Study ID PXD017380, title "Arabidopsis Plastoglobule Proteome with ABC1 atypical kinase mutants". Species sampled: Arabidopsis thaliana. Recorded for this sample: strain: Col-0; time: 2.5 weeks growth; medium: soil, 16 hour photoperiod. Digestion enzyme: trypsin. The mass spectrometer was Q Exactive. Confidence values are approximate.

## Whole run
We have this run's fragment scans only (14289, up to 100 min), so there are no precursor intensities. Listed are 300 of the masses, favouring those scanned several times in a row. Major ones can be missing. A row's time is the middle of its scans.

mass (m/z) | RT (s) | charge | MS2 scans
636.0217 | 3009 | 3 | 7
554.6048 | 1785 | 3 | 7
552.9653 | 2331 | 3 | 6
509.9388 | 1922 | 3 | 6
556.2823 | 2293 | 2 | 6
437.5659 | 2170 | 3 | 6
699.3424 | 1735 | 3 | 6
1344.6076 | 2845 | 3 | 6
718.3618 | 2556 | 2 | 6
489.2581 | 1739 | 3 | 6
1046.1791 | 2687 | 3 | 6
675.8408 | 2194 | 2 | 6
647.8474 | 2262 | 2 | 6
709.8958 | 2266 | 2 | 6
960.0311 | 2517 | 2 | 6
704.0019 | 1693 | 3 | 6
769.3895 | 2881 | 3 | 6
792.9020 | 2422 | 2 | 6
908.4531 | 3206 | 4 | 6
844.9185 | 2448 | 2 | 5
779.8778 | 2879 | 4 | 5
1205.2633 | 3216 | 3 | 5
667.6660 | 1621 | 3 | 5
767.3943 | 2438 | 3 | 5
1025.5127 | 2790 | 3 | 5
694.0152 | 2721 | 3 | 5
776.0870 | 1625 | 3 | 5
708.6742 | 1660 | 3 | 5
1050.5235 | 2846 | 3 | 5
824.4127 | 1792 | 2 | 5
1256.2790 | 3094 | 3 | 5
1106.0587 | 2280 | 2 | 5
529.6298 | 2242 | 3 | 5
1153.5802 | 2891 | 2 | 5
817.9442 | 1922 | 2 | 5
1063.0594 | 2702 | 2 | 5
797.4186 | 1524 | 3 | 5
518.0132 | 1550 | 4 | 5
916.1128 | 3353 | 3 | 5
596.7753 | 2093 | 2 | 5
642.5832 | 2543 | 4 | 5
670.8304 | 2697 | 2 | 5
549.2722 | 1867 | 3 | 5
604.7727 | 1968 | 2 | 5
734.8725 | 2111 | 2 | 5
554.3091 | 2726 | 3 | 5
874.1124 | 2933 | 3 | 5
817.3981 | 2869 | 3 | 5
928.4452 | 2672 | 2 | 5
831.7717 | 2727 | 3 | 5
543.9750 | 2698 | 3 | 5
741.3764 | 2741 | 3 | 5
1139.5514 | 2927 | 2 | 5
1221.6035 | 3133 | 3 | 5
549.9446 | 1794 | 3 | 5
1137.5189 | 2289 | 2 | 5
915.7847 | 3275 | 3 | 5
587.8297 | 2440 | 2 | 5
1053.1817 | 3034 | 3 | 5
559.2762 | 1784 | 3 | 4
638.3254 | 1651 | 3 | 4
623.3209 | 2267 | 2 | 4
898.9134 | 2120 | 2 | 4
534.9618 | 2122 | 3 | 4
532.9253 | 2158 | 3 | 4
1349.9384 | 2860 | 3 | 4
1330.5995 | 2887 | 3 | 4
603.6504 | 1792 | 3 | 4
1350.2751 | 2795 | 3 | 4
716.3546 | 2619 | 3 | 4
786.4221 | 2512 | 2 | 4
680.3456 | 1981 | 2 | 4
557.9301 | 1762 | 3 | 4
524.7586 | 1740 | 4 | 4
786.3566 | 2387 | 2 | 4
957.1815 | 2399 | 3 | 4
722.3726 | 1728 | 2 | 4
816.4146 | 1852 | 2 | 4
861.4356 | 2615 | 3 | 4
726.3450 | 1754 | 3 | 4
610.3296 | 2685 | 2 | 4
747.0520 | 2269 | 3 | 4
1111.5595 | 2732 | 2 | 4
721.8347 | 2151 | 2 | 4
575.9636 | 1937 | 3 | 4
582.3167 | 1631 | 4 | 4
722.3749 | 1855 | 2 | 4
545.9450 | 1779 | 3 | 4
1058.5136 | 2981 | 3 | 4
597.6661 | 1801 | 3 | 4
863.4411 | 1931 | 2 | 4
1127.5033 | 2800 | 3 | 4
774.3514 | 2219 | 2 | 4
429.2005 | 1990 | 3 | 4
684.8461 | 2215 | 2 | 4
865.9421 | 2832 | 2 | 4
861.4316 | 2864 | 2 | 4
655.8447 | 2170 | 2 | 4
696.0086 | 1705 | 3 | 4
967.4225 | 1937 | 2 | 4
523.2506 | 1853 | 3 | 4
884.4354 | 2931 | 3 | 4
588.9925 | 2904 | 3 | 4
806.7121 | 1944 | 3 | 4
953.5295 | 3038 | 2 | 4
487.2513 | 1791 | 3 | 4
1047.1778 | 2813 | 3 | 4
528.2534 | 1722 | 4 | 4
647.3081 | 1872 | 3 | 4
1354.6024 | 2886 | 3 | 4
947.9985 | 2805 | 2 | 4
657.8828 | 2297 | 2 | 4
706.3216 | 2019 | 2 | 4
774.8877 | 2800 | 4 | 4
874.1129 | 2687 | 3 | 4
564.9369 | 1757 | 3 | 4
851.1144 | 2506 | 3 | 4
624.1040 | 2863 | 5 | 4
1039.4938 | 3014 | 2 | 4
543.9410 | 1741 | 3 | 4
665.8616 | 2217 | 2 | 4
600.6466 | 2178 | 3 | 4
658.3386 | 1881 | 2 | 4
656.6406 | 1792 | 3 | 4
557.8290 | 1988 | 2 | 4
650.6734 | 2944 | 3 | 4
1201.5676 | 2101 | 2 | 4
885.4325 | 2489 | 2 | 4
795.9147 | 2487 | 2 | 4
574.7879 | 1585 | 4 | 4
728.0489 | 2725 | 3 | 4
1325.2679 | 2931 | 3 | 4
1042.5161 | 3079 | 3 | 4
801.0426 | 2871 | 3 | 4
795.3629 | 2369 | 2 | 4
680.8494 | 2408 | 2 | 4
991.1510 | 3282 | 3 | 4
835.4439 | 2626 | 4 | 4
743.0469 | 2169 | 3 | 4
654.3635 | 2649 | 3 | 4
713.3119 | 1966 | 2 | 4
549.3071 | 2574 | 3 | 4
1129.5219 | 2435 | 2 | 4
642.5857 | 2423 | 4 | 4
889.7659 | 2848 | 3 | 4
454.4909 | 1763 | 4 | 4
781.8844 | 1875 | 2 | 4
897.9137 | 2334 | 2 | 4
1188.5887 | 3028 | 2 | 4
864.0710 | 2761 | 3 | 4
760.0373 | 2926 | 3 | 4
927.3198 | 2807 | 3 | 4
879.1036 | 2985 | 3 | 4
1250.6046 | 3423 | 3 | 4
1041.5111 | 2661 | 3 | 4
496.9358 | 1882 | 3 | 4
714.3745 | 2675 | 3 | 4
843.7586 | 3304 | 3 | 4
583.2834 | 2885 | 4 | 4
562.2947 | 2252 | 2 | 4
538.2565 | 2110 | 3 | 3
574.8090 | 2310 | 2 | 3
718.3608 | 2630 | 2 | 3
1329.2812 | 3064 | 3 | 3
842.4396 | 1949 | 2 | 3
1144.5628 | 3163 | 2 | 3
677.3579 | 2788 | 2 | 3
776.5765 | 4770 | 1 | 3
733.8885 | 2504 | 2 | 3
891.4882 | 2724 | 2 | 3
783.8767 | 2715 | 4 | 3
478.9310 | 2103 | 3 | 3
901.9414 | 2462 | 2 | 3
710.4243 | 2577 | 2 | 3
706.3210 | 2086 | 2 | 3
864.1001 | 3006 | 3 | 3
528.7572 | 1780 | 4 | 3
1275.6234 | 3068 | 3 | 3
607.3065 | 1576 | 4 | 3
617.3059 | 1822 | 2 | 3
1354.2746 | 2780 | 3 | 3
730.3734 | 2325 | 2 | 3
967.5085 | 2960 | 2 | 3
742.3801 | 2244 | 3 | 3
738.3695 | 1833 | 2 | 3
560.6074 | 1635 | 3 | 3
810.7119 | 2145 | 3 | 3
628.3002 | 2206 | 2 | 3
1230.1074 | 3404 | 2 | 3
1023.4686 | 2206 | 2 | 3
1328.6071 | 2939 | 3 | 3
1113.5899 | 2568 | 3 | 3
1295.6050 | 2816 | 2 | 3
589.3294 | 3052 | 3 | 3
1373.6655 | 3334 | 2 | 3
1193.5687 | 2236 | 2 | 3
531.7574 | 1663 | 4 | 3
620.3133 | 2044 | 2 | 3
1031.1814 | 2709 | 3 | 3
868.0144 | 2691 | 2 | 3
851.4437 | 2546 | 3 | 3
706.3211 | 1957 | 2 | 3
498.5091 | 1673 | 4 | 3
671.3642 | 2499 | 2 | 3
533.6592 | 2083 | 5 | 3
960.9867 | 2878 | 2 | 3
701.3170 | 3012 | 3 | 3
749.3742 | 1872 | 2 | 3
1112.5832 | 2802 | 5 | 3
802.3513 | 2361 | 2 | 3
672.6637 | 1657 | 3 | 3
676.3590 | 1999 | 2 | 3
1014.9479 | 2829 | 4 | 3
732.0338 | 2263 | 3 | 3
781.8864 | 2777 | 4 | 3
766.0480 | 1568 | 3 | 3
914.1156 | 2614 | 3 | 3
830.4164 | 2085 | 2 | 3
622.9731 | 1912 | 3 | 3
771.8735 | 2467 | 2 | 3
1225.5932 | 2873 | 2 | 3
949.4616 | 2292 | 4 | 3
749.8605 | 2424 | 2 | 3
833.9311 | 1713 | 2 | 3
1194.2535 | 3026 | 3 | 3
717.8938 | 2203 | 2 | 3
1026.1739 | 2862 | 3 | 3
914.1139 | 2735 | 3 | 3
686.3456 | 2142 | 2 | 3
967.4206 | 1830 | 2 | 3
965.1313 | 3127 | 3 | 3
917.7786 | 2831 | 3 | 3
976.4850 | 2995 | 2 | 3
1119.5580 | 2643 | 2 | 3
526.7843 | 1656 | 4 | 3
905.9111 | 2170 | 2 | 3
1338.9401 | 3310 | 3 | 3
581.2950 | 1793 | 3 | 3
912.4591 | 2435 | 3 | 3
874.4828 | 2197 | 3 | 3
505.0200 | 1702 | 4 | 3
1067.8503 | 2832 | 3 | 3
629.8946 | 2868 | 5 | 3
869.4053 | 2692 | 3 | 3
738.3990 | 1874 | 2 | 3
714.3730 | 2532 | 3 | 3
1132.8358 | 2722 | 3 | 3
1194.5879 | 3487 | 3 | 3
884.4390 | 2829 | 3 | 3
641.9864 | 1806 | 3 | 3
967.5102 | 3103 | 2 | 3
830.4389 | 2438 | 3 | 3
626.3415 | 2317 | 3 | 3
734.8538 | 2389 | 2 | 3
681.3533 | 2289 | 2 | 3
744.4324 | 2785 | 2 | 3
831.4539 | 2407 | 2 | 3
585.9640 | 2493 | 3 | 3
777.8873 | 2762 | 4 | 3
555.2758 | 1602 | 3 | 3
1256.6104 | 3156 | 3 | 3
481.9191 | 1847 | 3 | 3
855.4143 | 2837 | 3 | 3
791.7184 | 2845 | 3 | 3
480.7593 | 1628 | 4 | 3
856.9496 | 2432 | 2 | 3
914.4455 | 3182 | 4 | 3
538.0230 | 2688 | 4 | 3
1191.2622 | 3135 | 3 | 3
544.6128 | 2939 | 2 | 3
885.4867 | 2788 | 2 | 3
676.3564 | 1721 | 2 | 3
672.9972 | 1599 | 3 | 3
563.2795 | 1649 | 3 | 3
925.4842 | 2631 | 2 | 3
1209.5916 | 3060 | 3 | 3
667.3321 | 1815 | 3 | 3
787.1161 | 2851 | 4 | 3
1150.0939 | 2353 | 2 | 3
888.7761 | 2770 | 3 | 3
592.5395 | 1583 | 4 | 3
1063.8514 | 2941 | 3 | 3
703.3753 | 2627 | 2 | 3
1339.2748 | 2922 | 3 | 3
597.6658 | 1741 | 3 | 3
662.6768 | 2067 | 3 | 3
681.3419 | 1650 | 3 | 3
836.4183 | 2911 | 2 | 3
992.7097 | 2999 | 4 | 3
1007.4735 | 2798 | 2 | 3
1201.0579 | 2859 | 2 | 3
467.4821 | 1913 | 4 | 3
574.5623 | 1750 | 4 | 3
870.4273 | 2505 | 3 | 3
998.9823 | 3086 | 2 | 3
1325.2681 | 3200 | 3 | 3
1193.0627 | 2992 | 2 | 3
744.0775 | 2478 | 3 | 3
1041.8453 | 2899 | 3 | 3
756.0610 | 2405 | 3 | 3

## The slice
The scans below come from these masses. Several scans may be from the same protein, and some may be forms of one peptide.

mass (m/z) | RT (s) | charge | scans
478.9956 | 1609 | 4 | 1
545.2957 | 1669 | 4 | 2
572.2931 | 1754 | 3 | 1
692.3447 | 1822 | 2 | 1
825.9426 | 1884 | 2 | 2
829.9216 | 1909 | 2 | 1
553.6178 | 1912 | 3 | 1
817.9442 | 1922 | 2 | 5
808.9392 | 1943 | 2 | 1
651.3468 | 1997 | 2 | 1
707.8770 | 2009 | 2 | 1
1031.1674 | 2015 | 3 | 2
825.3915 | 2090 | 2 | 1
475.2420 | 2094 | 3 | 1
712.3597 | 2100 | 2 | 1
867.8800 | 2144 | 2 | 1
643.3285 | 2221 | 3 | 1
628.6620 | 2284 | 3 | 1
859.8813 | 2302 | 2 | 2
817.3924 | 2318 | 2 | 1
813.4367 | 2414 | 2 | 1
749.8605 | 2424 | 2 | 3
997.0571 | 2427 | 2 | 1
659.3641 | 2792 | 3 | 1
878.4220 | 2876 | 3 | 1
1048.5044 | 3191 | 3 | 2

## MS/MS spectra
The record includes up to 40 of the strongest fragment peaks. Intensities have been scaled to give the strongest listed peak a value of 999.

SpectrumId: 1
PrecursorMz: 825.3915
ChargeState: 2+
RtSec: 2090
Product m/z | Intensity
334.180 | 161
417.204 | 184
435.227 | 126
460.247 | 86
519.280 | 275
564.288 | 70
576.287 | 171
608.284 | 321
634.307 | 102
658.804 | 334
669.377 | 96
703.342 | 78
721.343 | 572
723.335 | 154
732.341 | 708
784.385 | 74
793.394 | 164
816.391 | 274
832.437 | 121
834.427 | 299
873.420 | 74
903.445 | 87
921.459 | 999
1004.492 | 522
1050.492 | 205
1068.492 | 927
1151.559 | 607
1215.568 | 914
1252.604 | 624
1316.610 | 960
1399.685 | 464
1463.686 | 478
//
Assignments:
* 519.280 = y4+
* 634.307 = y5+
* 721.343 = y6+
* 834.427 = y7+
* 921.459 = y8+
* 1068.492 = y9+
* 1215.568 = y10+
* 608.284 = y10++
* 1316.610 = y11+
* 658.804 = y11++
* 1463.686 = y12+
* 732.341 = y12++
* 334.180 = b3+
* 435.227 = b4+
* 903.445 = y8-H2O+
* 1004.492 = y9-CH4SO+
* 1050.492 = y9-H2O+
* 1151.559 = y10-CH4SO+
* 576.287 = y10-CH4SO++
* 1399.685 = y12-CH4SO+
* 723.335 = y12-H2O++
* 564.288 = b5-H2O+
* 793.394 = parent-CH4SO++
* 816.391 = parent-H2O++
Best match: SVFTFM[+15.9949]SLSDDEKK, near certain, 99%
From: Uncharacterized protein F13K9.23 (F13K9.23, Q9C7E0)

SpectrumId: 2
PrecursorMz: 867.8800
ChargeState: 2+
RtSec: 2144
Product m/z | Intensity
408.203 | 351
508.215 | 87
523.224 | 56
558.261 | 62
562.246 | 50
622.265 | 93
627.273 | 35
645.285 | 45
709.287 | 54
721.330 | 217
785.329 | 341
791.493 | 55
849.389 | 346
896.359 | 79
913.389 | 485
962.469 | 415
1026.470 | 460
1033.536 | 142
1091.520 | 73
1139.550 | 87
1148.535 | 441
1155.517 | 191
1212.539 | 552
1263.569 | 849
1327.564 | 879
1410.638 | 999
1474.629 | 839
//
Assignments:
* 508.215 = y4+
* 622.265 = y5+
* 785.329 = y6+
* 913.389 = y7+
* 1026.470 = y8+
* 1155.517 = y9+
* 1212.539 = y10+
* 1327.564 = y11+
* 1474.629 = y12+
* 523.224 = b4+
* 709.287 = b6+
* 721.330 = y6-CH4SO+
* 849.389 = y7-CH4SO+
* 896.359 = y7-NH3+
* 962.469 = y8-CH4SO+
* 1091.520 = y9-CH4SO+
* 1148.535 = y10-CH4SO+
* 1263.569 = y11-CH4SO+
* 1410.638 = y12-CH4SO+
Best match: M[+15.9949]LFDGEIQYNM[+15.9949]DAR, near certain, 99%
From: NAD(P)H-quinone oxidoreductase subunit M, chloroplastic (ndhM, Q2V2S7)

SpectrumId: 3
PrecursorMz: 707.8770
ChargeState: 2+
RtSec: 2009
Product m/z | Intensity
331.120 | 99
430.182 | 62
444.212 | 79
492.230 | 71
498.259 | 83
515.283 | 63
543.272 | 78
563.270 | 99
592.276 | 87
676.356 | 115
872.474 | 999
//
Assignments:
* 492.230 = y4+
* 563.270 = y5+
* 676.356 = y6+
* 872.474 = y8+
* 543.272 = b5+
* 515.283 = a5+
* 444.212 = int. SENL
Best match: VSENLPVLATDEK, very likely, 90%
From: UPF0603 protein At1g54780, chloroplastic (At1g54780, Q9ZVL6)

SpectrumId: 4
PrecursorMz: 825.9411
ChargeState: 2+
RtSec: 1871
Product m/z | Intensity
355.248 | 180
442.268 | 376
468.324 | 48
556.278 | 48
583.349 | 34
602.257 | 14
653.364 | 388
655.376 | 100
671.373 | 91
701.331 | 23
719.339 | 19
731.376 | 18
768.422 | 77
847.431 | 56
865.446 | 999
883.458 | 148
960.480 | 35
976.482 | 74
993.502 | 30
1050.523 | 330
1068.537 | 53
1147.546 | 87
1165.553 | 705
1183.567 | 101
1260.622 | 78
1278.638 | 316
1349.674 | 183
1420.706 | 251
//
Assignments:
* 671.373 = y7+
* 883.458 = y9+
* 1068.537 = y11+
* 1183.567 = y12+
* 468.324 = b5+
* 583.349 = b6+
* 768.422 = b8+
* 653.364 = y7-H2O+
* 865.446 = y9-H2O+
* 993.502 = y10-H2O+
* 1050.523 = y11-H2O+
* 1165.553 = y12-H2O+
* 1278.638 = y13-H2O+
* 1349.674 = y14-H2O+
* 1420.706 = y15-H2O+
Best match: LVAAIDGQPDP[+15.9949]GGPTVK, long shot, 35%
From: UPF0603 protein At1g54780, chloroplastic (At1g54780, Q9ZVL6), if the peptide is right

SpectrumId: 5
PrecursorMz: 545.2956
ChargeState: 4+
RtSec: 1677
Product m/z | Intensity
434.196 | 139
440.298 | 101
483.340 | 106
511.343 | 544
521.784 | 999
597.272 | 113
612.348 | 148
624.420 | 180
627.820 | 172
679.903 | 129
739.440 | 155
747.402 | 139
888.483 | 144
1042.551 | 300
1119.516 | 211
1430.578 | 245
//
Assignments:
* 888.483 = y8+
* 1042.551 = y10+
* 521.784 = y10++
* 627.820 = y12++
* 440.298 = b4+
* 511.343 = b5+
* 624.420 = b6+
* 739.440 = b7+
* 483.340 = a5+
Best match: RLVAAIDGQPDPGGPTVK[+57.0215]DSK, long shot, 30%
From: UPF0603 protein At1g54780, chloroplastic (At1g54780, Q9ZVL6), if the peptide is right

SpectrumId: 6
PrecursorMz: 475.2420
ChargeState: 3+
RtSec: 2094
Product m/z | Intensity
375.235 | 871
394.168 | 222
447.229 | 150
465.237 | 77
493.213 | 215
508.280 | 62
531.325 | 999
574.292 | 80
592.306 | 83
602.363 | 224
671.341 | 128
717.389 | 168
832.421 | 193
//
Assignments:
* 375.235 = y3+
* 531.325 = y5+
* 602.363 = y6+
* 717.389 = y7+
* 832.421 = y8+
* 394.168 = b3+
* 592.306 = b5+
* 574.292 = b5-H2O+
Best match: ETYVVDDAGVLSR, near certain, 99%
From: UPF0603 protein At1g54780, chloroplastic (At1g54780, Q9ZVL6)

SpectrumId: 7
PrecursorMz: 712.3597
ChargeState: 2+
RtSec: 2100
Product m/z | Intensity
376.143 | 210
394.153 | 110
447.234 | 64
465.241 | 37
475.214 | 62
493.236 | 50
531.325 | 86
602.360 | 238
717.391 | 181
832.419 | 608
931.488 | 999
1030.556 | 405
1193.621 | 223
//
The same neutral mass as scan 6, at another charge and at about the same time. The peaks in common include scan 6's y5+, y6+, y7+ and y8+.
Assignments:
* 531.325 = y5+
* 602.360 = y6+
* 717.391 = y7+
* 832.419 = y8+
* 931.488 = y9+
* 1030.556 = y10+
* 1193.621 = y11+
* 493.236 = b4+
Best match: ETYVVDDAGVLSR, near certain, 99%
From: UPF0603 protein At1g54780, chloroplastic (At1g54780, Q9ZVL6)

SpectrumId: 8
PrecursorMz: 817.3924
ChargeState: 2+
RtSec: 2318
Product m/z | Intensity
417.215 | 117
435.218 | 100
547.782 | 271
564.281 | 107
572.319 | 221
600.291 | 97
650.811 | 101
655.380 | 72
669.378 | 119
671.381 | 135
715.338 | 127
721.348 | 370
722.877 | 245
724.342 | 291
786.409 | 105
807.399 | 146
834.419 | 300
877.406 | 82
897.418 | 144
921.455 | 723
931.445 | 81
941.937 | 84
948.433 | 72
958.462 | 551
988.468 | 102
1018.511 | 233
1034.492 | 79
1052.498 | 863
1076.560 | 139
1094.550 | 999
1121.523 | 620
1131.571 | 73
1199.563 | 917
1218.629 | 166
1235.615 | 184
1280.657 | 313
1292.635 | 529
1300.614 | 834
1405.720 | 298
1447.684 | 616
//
Against scan 1, this peptide measures about 16.00 Da lighter. The peaks in common include scan 1's y6+, y7+ and y8+. Shifted by that mass, divided by the ion's charge: scan 1's y9+ to 1052.498, y10+ to 1199.563, y10++ to 600.291, y11+ to 1300.614, y11++ to 650.811.
Assignments:
* 721.348 = y6+
* 834.419 = y7+
* 921.455 = y8+
* 1052.498 = y9+
* 1199.563 = y10+
* 600.291 = y10++
* 1300.614 = y11+
* 650.811 = y11++
* 1447.684 = y12+
* 724.342 = y12++
* 1034.492 = y9-H2O+
* 715.338 = y12-H2O++
* 417.215 = b4-H2O+
* 564.281 = b5-H2O+
Best match: SVFTFMSLSDDEKK, near certain, 99%
From: Uncharacterized protein F13K9.23 (F13K9.23, Q9C7E0)
Probable co-eluting peptide: IIIGLYGDDVPAGTAR (2+, m/z 815.95): y6+ 572.319, y7+ 671.381, y8+ 786.409, y10+ 958.462, y11+ 1121.523

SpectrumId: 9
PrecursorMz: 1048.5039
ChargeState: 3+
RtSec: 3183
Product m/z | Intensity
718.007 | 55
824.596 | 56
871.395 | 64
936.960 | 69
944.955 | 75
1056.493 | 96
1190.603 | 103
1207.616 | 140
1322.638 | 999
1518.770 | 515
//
Assignments:
* 1207.616 = b11+
* 1322.638 = b12+
* 1518.770 = b14+
* 944.955 = b18++
* 1190.603 = b11-NH3+
Best match: GPIENLFDHLADPVANNAWSYATNFVPGN, toss-up, 60%
From: Chlorophyll a-b binding protein 2.1, chloroplastic (LHCB2.1, Q9SHR7), if the peptide is right

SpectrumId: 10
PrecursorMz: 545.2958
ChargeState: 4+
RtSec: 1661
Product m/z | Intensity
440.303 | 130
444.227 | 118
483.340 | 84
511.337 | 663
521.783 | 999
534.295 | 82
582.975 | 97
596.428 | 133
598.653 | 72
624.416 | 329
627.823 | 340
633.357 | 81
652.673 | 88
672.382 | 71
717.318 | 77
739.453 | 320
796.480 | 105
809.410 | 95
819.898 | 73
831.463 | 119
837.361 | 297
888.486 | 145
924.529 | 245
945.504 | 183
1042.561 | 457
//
Assignments:
* 534.295 = y4+
* 633.357 = y5+
* 831.463 = y7+
* 888.486 = y8+
* 945.504 = y9+
* 1042.561 = y10+
* 521.783 = y10++
* 627.823 = y12++
* 440.303 = b4+
* 511.337 = b5+
* 624.416 = b6+
* 739.453 = b7+
* 796.480 = b8+
* 924.529 = b9+
* 483.340 = a5+
* 596.428 = a6+
Best match: RLVAAIDGQPDPGGPTVK[+57.0215]DSK, likely, 65%; alternatively RLVAAIDGQPDPGGPTVKDSK[+57.0215], long shot, 5%
The peaks do not settle the modification site.
From: UPF0603 protein At1g54780, chloroplastic (At1g54780, Q9ZVL6), if the peptide is right

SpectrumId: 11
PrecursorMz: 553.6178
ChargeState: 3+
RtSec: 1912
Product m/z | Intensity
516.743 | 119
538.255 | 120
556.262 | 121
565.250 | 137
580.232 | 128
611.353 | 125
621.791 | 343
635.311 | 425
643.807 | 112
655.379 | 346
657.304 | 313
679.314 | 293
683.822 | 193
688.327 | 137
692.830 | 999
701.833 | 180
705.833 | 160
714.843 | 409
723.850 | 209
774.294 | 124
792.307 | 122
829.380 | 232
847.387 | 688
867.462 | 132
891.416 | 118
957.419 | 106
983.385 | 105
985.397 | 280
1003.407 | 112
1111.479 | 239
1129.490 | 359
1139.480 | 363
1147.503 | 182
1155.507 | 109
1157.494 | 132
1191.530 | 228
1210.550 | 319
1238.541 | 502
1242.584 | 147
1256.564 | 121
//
Assignments:
* 655.379 = y7+
* 867.462 = y9+
* 1191.530 = y12+
* 688.327 = y14++
* 723.850 = y15++
* 643.807 = y13-H2O++
* 714.843 = y15-H2O++
Best match: LVAAIDGQPDPGGPTVK plus an aluminium ion in place of three protons (+23.958 Da), site not determined, toss-up, 40%
From: UPF0603 protein At1g54780, chloroplastic (At1g54780, Q9ZVL6), if the peptide is right

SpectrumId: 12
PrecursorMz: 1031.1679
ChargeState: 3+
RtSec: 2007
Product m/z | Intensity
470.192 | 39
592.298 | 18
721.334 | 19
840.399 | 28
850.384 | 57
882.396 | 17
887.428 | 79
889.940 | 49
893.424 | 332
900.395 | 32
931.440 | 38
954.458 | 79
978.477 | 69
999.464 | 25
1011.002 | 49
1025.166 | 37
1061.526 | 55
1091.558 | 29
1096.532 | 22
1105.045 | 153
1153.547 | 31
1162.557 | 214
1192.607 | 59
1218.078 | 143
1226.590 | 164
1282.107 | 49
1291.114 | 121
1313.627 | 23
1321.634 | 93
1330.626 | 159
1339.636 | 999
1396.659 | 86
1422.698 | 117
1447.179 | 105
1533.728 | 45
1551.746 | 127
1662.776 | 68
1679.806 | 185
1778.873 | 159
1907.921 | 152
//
Assignments:
* 592.298 = y5+
* 721.334 = y6+
* 850.384 = y7+
* 978.477 = y8+
* 1091.558 = y9+
* 1192.607 = y10+
* 1422.698 = y12+
* 1551.746 = y13+
* 1679.806 = y14+
* 840.399 = y14++
* 1778.873 = y15+
* 889.940 = y15++
* 1907.921 = y16+
* 954.458 = y16++
* 1011.002 = y17++
* 1061.526 = y18++
* 1105.045 = y19++
* 1162.557 = y20++
* 1226.590 = y21++
* 1291.114 = y22++
* 1339.636 = y23++
* 1396.659 = y24++
* 931.440 = y24+++
* 1447.179 = y25++
* 1313.627 = b12+
* 1533.728 = y13-H2O+
* 1662.776 = y14-NH3+
* 1096.532 = y19-NH3++
* 1153.547 = y20-H2O++
* 1218.078 = y21-NH3++
* 1282.107 = y22-H2O++
* 1330.626 = y23-H2O++
* 1025.166 = parent-H2O+++
* 470.192 = int. PEQD
Best match: VVTNPEQDSTLEVQETETLKEEQSTEK, near certain, 99%
From: NAD(P)H-quinone oxidoreductase subunit M, chloroplastic (ndhM, Q2V2S7)

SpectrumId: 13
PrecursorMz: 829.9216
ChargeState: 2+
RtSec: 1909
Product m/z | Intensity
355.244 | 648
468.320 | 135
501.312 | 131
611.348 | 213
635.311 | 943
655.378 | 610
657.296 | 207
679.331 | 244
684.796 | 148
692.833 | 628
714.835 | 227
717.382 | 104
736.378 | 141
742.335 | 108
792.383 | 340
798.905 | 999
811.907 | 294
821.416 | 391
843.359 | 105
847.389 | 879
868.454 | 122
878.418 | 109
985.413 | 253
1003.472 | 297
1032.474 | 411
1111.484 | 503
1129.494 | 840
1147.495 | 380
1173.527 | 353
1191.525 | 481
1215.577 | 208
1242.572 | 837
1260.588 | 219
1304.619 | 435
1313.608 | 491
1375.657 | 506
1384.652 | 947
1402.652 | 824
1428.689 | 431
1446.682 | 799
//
Assignments:
* 501.312 = y5+
* 655.378 = y7+
* 1191.525 = y12+
* 1304.619 = y13+
* 1375.657 = y14+
* 1446.682 = y15+
* 468.320 = b5+
* 792.383 = b8+
* 1215.577 = b13+
* 1173.527 = y12-H2O+
* 679.331 = y14-H2O++
* 1428.689 = y15-H2O+
* 714.835 = y15-H2O++
* 821.416 = parent-NH3++
Best match: LVAAIDGQPDPGGPTVK with an aluminium ion in place of three protons (+23.958 Da) (unlocalised), very likely, 90%
From: UPF0603 protein At1g54780, chloroplastic (At1g54780, Q9ZVL6)

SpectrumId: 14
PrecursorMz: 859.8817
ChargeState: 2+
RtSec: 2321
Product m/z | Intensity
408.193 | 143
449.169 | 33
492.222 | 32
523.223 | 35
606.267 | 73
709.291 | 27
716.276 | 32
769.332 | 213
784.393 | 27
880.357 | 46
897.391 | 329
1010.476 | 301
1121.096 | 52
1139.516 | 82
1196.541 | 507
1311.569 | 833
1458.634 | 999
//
Against scan 2, the neutral mass is about 16.00 Da lighter. The peaks in common include scan 2's b4+ and b6+. Moved by the same mass: that scan's y4+ to 492.222, y5+ to 606.267, y6+ to 769.332, y7+ to 897.391, y8+ to 1010.476.
Assignments:
* 492.222 = y4+
* 606.267 = y5+
* 769.332 = y6+
* 897.391 = y7+
* 1010.476 = y8+
* 1139.516 = y9+
* 1196.541 = y10+
* 1311.569 = y11+
* 1458.634 = y12+
* 408.193 = b3+
* 523.223 = b4+
* 709.291 = b6+
* 880.357 = y7-NH3+
* 449.169 = int. FDGE
Best match: M[+15.9949]LFDGEIQYNMDAR, near certain, 99%
From: NAD(P)H-quinone oxidoreductase subunit M, chloroplastic (ndhM, Q2V2S7)

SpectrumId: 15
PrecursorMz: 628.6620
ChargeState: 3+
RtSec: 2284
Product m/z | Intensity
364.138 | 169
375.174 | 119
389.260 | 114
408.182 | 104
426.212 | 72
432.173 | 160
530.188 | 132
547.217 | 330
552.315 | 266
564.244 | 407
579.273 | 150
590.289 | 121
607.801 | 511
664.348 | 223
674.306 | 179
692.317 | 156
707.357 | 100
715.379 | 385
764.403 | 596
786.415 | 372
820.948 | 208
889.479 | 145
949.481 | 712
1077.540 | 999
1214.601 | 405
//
Assignments:
* 552.315 = y4+
* 715.379 = y5+
* 786.415 = y6+
* 949.481 = y7+
* 1077.540 = y8+
* 1214.601 = y9+
* 607.801 = y9++
* 664.348 = y10++
* 764.403 = y12++
* 820.948 = y13++
Best match: ENISLLHQYAYYTIR, near certain, 99%
From: hypothetical protein (AT9943_LOCUS3214, A0A7G2E0W2)

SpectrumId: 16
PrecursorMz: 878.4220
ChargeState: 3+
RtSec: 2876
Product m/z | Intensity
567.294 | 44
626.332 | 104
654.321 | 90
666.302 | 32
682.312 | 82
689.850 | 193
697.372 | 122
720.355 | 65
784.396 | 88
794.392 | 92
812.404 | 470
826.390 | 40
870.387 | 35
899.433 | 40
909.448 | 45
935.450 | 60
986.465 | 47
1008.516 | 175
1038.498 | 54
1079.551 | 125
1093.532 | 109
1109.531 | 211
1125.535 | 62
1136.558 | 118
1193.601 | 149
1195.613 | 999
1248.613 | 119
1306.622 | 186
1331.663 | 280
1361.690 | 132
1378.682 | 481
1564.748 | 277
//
Assignments:
* 626.332 = b5+
* 697.372 = b6+
* 812.404 = b7+
* 909.448 = b8+
* 1008.516 = b9+
* 1079.551 = b10+
* 1193.601 = b11+
* 654.321 = b12++
* 1378.682 = b13+
* 689.850 = b13++
* 1564.748 = b14+
* 826.390 = b15++
* 794.392 = b7-H2O+
* 899.433 = b16-NH3++
* 784.396 = a7+
* 567.294 = int. PVANNA
Best match: LFDHLADPVANNAWSYATNFVPGN, very likely, 90%
From: Chlorophyll a-b binding protein 2.1, chloroplastic (LHCB2.1, Q9SHR7)

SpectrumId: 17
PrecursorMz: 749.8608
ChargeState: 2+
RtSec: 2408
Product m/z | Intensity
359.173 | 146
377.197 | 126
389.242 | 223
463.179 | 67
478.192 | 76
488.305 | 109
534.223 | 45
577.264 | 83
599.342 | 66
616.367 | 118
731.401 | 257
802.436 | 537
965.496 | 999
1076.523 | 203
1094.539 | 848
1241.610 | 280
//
Assignments:
* 389.242 = y3+
* 488.305 = y4+
* 616.367 = y5+
* 731.401 = y6+
* 802.436 = y7+
* 965.496 = y8+
* 1094.539 = y9+
* 1241.610 = y10+
* 534.223 = b5+
* 599.342 = y5-NH3+
* 1076.523 = y9-H2O+
* 478.192 = int. YADQ
Best match: ADAFEYADQVLEK, near certain, 99%
From: UPF0603 protein At1g54780, chloroplastic (At1g54780, Q9ZVL6)

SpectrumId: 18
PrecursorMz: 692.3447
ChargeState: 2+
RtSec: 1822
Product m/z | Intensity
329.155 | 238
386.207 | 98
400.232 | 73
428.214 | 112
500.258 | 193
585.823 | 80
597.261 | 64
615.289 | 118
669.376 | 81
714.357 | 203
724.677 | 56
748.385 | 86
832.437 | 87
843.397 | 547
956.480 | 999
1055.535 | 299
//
Assignments:
* 500.258 = y4+
* 615.289 = y5+
* 714.357 = y6+
* 843.397 = y7+
* 956.480 = y8+
* 1055.535 = y9+
* 428.214 = b5+
Best match: GAEAVIEVDNPNR, very likely, 90%
From: 28 kDa heat/acid-stable phosphoprotein-like protein (MUSE7, Q9FNM0)

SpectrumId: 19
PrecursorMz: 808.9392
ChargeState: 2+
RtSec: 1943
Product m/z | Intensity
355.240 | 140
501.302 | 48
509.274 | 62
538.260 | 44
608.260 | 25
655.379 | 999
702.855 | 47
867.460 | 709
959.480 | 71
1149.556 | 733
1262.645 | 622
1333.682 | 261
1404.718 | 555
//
Assignments:
* 501.302 = y5+
* 655.379 = y7+
* 867.460 = y9+
* 1149.556 = y12+
* 1262.645 = y13+
* 1333.682 = y14+
* 1404.718 = y15+
* 702.855 = y15++
* 355.240 = b4+
* 509.274 = int. PGGPTV
Best match: LVAAID[-18.0106]GQPDPGGPTVK, toss-up, 40%
From: UPF0603 protein At1g54780, chloroplastic (At1g54780, Q9ZVL6), if the peptide is right

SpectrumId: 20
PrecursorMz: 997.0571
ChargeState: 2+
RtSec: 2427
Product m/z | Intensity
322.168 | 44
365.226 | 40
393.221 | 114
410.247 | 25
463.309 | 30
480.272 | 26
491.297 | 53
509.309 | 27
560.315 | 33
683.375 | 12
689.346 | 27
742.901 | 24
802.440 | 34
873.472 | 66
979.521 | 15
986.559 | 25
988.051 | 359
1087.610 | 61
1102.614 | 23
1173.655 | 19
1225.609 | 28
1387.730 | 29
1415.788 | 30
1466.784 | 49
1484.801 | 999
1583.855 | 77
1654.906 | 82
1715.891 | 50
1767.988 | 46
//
Assignments:
* 560.315 = y5+
* 689.346 = y6+
* 802.440 = y7+
* 873.472 = y8+
* 986.559 = y9+
* 1087.610 = y10+
* 1387.730 = y13+
* 1484.801 = y14+
* 742.901 = y14++
* 1583.855 = y15+
* 1654.906 = y16+
* 1767.988 = y17+
* 410.247 = b4+
* 509.309 = b5+
* 1466.784 = y14-H2O+
* 393.221 = b4-NH3+
* 491.297 = b5-H2O+
* 1102.614 = b11-H2O+
* 1173.655 = b12-H2O+
* 1415.788 = b14-H2O+
* 1715.891 = b17-H2O+
* 988.051 = parent-H2O++
Best match: QPIAVPSNVTIALEGQDLK, near certain, 99%
From: Large ribosomal subunit protein uL6c (RPL6, O23049)

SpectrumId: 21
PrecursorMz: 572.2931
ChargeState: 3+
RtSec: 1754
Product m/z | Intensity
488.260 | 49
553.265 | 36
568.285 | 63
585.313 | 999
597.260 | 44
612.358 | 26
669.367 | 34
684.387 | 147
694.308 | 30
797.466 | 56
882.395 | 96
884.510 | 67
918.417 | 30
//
Assignments:
* 488.260 = y4+
* 585.313 = y5+
* 684.387 = y6+
* 797.466 = y7+
* 884.510 = y8+
* 918.417 = b9+
* 568.285 = y5-NH3+
Best match: EAEPTTTTSLVPANQR, very likely, 90%
From: Large ribosomal subunit protein uL13c (RPL13, Q9SYL9)

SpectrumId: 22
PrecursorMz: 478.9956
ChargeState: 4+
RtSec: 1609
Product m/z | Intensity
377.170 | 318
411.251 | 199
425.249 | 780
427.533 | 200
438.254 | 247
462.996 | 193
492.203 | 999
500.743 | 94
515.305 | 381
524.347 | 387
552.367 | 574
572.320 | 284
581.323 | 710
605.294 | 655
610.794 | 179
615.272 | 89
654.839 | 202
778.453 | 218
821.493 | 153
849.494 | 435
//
Assignments:
* 377.170 = y3+
* 492.203 = y4+
* 605.294 = y5+
* 552.367 = b5+
* 778.453 = b7+
* 849.494 = b8+
* 425.249 = b8++
* 581.323 = b11++
* 654.839 = b12++
* 515.305 = b10-H2O++
* 572.320 = b11-H2O++
* 821.493 = a8+
* 462.996 = parent-CH4SO++++
Best match: RKPGLPEAPTNM[+15.9949]LDDSR, very likely, 90%
From: Transmembrane protein (AXX17_At3g50660, A0A178VDT3)

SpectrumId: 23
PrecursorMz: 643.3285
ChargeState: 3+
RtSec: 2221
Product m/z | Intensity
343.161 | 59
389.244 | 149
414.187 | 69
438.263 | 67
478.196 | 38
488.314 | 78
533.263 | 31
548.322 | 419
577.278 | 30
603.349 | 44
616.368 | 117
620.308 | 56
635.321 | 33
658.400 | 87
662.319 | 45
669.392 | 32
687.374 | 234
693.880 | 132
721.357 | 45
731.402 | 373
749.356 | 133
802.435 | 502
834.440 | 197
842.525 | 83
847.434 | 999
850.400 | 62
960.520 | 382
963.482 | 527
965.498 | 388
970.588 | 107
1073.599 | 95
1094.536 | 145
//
Compared with scan 17, the neutral mass is about 429.26 Da heavier. Recurring here: scan 17's y3+, y4+, y5+, y6+, y7+, y8+ and y9+. Shifted by that mass: that scan's b5+ to 963.482 (b9+ here).
Assignments:
* 389.244 = y3+
* 488.314 = y4+
* 616.368 = y5+
* 731.402 = y6+
* 802.435 = y7+
* 965.498 = y8+
* 1094.536 = y9+
* 687.374 = b7+
* 834.440 = b8+
* 963.482 = b9+
* 343.161 = int. DQV
* 478.196 = int. YADQ
Best match: LTSKADAFEYADQVLEK, near certain, 99%
From: UPF0603 protein At1g54780, chloroplastic (At1g54780, Q9ZVL6)

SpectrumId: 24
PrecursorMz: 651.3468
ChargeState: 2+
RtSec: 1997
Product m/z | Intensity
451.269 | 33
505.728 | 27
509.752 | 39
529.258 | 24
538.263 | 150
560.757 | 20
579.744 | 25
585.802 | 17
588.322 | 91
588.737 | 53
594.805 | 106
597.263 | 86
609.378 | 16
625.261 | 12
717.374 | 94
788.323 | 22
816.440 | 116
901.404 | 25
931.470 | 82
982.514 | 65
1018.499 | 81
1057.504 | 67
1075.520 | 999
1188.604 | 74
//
Assignments:
* 451.269 = y3+
* 588.322 = y4+
* 717.374 = y5+
* 816.440 = y6+
* 931.470 = y7+
* 1018.499 = y8+
* 509.752 = y8++
* 1075.520 = y9+
* 538.263 = y9++
* 1188.604 = y10+
* 594.805 = y10++
* 1057.504 = y9-H2O+
* 529.258 = y9-H2O++
* 585.802 = y10-H2O++
Best match: LIGSDVEHYIR, near certain, 99%
From: NAD(P)H-quinone oxidoreductase subunit M, chloroplastic (ndhM, Q2V2S7)

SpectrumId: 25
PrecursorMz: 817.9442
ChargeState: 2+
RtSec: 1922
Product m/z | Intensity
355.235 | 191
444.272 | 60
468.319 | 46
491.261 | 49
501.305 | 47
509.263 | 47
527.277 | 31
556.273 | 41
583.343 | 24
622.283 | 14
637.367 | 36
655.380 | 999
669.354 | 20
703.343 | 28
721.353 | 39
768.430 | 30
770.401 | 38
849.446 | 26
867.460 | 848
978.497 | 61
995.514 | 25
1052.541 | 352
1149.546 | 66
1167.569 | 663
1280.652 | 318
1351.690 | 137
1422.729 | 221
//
Compared with scan 13, the neutral mass is about 23.95 Da lighter. Shared peaks include that scan's b5+, y5+ and y7+. Moved by the same mass: that scan's b8+ to 768.430, y12+ to 1167.569, y13+ to 1280.652, y14+ to 1351.690, y15+ to 1422.729.
Assignments:
* 501.305 = y5+
* 655.380 = y7+
* 770.401 = y8+
* 867.460 = y9+
* 995.514 = y10+
* 1052.541 = y11+
* 1167.569 = y12+
* 1280.652 = y13+
* 1351.690 = y14+
* 1422.729 = y15+
* 355.235 = b4+
* 468.319 = b5+
* 583.343 = b6+
* 768.430 = b8+
* 637.367 = y7-H2O+
* 849.446 = y9-H2O+
* 978.497 = y10-NH3+
Best match: LVAAIDGQPDPGGPTVK, near certain, 99%
From: UPF0603 protein At1g54780, chloroplastic (At1g54780, Q9ZVL6)

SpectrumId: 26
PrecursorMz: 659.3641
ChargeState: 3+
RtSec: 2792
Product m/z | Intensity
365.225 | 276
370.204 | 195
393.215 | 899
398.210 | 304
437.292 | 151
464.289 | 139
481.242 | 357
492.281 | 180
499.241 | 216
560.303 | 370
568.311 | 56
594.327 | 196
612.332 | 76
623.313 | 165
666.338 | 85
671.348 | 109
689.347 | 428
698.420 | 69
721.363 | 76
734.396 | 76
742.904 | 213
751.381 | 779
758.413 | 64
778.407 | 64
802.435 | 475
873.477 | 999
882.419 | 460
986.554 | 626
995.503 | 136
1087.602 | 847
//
Against scan 20, the neutral mass is about 17.03 Da lighter. Recurring here: scan 20's y5+, y6+, y7+, y8+, y9+, y10+ and y14++. Moved by the same mass: that scan's b4+ to 393.215, b5+ to 492.281.
Assignments:
* 560.303 = y5+
* 689.347 = y6+
* 802.435 = y7+
* 873.477 = y8+
* 986.554 = y9+
* 1087.602 = y10+
* 742.904 = y14++
* 393.215 = b4+
* 492.281 = b5+
* 734.396 = y14-NH3++
* 464.289 = a5+
Best match: [-17.0265]-QPIAVPSNVTIALEGQDLK, very likely, 90%
From: Large ribosomal subunit protein uL6c (RPL6, O23049)

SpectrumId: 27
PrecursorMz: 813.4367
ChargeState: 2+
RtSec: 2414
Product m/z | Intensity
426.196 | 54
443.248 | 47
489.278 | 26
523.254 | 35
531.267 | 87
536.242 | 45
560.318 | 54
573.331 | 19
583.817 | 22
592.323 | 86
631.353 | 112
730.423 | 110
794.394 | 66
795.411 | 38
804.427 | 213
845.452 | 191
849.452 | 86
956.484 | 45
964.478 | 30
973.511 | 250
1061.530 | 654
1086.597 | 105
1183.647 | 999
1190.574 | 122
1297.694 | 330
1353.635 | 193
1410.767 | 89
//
Assignments:
* 489.278 = y4+
* 560.318 = y5+
* 631.353 = y6+
* 730.423 = y7+
* 845.452 = y8+
* 973.511 = y9+
* 1086.597 = y10+
* 1183.647 = y11+
* 592.323 = y11++
* 1297.694 = y12+
* 1410.767 = y13+
* 956.484 = y9-NH3+
* 583.817 = y11-NH3++
* 426.196 = b4-NH3+
* 523.254 = b5-NH3+
* 804.427 = parent-H2O++
Best match: QSLNPLQDVAANISR, near certain, 99%
From: Probable plastid-lipid-associated protein 3, chloroplastic (PAP3, O82291)

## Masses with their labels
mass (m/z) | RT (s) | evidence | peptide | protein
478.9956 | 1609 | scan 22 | RKPGLPEAPTNM[+15.9949]LDDSR | Transmembrane protein (A0A178VDT3)
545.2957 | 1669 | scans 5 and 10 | RLVAAIDGQPDPGGPTVK[+57.0215]DSK (uncertain) | At1g54780, if the peptide is right
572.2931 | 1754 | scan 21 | EAEPTTTTSLVPANQR | RPL13
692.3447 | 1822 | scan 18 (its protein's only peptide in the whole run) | GAEAVIEVDNPNR | MUSE7 (rests on one peptide)
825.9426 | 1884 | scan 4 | LVAAIDGQPDP[+15.9949]GGPTVK (only a guess) | At1g54780, if the peptide is right
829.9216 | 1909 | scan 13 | LVAAIDGQPDPGGPTVK + an aluminium ion in place of three protons (+23.958 Da) (site open) | At1g54780
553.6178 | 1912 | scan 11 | LVAAIDGQPDPGGPTVK with an aluminium ion in place of three protons (+23.958 Da); the site is not settled (only a guess) | At1g54780, if the peptide is right
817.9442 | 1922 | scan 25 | LVAAIDGQPDPGGPTVK | At1g54780
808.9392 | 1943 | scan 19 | LVAAID[-18.0106]GQPDPGGPTVK (only a guess) | At1g54780, if the peptide is right
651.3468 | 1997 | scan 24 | LIGSDVEHYIR | ndhM
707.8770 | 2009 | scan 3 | VSENLPVLATDEK | At1g54780
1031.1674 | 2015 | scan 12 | VVTNPEQDSTLEVQETETLKEEQSTEK | ndhM
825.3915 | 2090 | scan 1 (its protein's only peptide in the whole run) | SVFTFM[+15.9949]SLSDDEKK | F13K9.23 (rests on one peptide)
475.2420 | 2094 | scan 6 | ETYVVDDAGVLSR | At1g54780
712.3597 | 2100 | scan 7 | ETYVVDDAGVLSR | At1g54780
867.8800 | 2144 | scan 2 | M[+15.9949]LFDGEIQYNM[+15.9949]DAR | ndhM
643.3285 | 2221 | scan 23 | LTSKADAFEYADQVLEK | At1g54780
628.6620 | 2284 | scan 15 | ENISLLHQYAYYTIR | hypothetical protein (A0A7G2E0W2)
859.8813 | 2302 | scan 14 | M[+15.9949]LFDGEIQYNMDAR | ndhM
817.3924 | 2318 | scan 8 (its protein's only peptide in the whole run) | SVFTFMSLSDDEKK | F13K9.23 (rests on one peptide)
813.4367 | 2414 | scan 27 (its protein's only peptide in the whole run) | QSLNPLQDVAANISR | PAP3 (rests on one peptide)
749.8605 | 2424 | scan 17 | ADAFEYADQVLEK | At1g54780
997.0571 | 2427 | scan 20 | QPIAVPSNVTIALEGQDLK | RPL6
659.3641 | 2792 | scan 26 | [-17.0265]-QPIAVPSNVTIALEGQDLK | RPL6
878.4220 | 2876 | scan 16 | LFDHLADPVANNAWSYATNFVPGN | LHCB2.1
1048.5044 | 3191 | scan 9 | GPIENLFDHLADPVANNAWSYATNFVPGN (uncertain) | LHCB2.1, if the peptide is right

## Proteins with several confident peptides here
- Scans 2, 12, 14 and 24: 3 peptides of NAD(P)H-quinone oxidoreductase subunit M, chloroplastic (ndhM, Q2V2S7). These scans cover residues 34-60, 162-172 and 174-187 of its 217 residues.
- Scans 3, 6, 7, 13, 17, 23 and 25: 5 peptides of UPF0603 protein At1g54780, chloroplastic (At1g54780, Q9ZVL6). These scans cover residues 97-109, 138-154, 198-210 and 222-238 of its 285 residues. Scans 4, 5, 10, 11 and 19 may belong here too.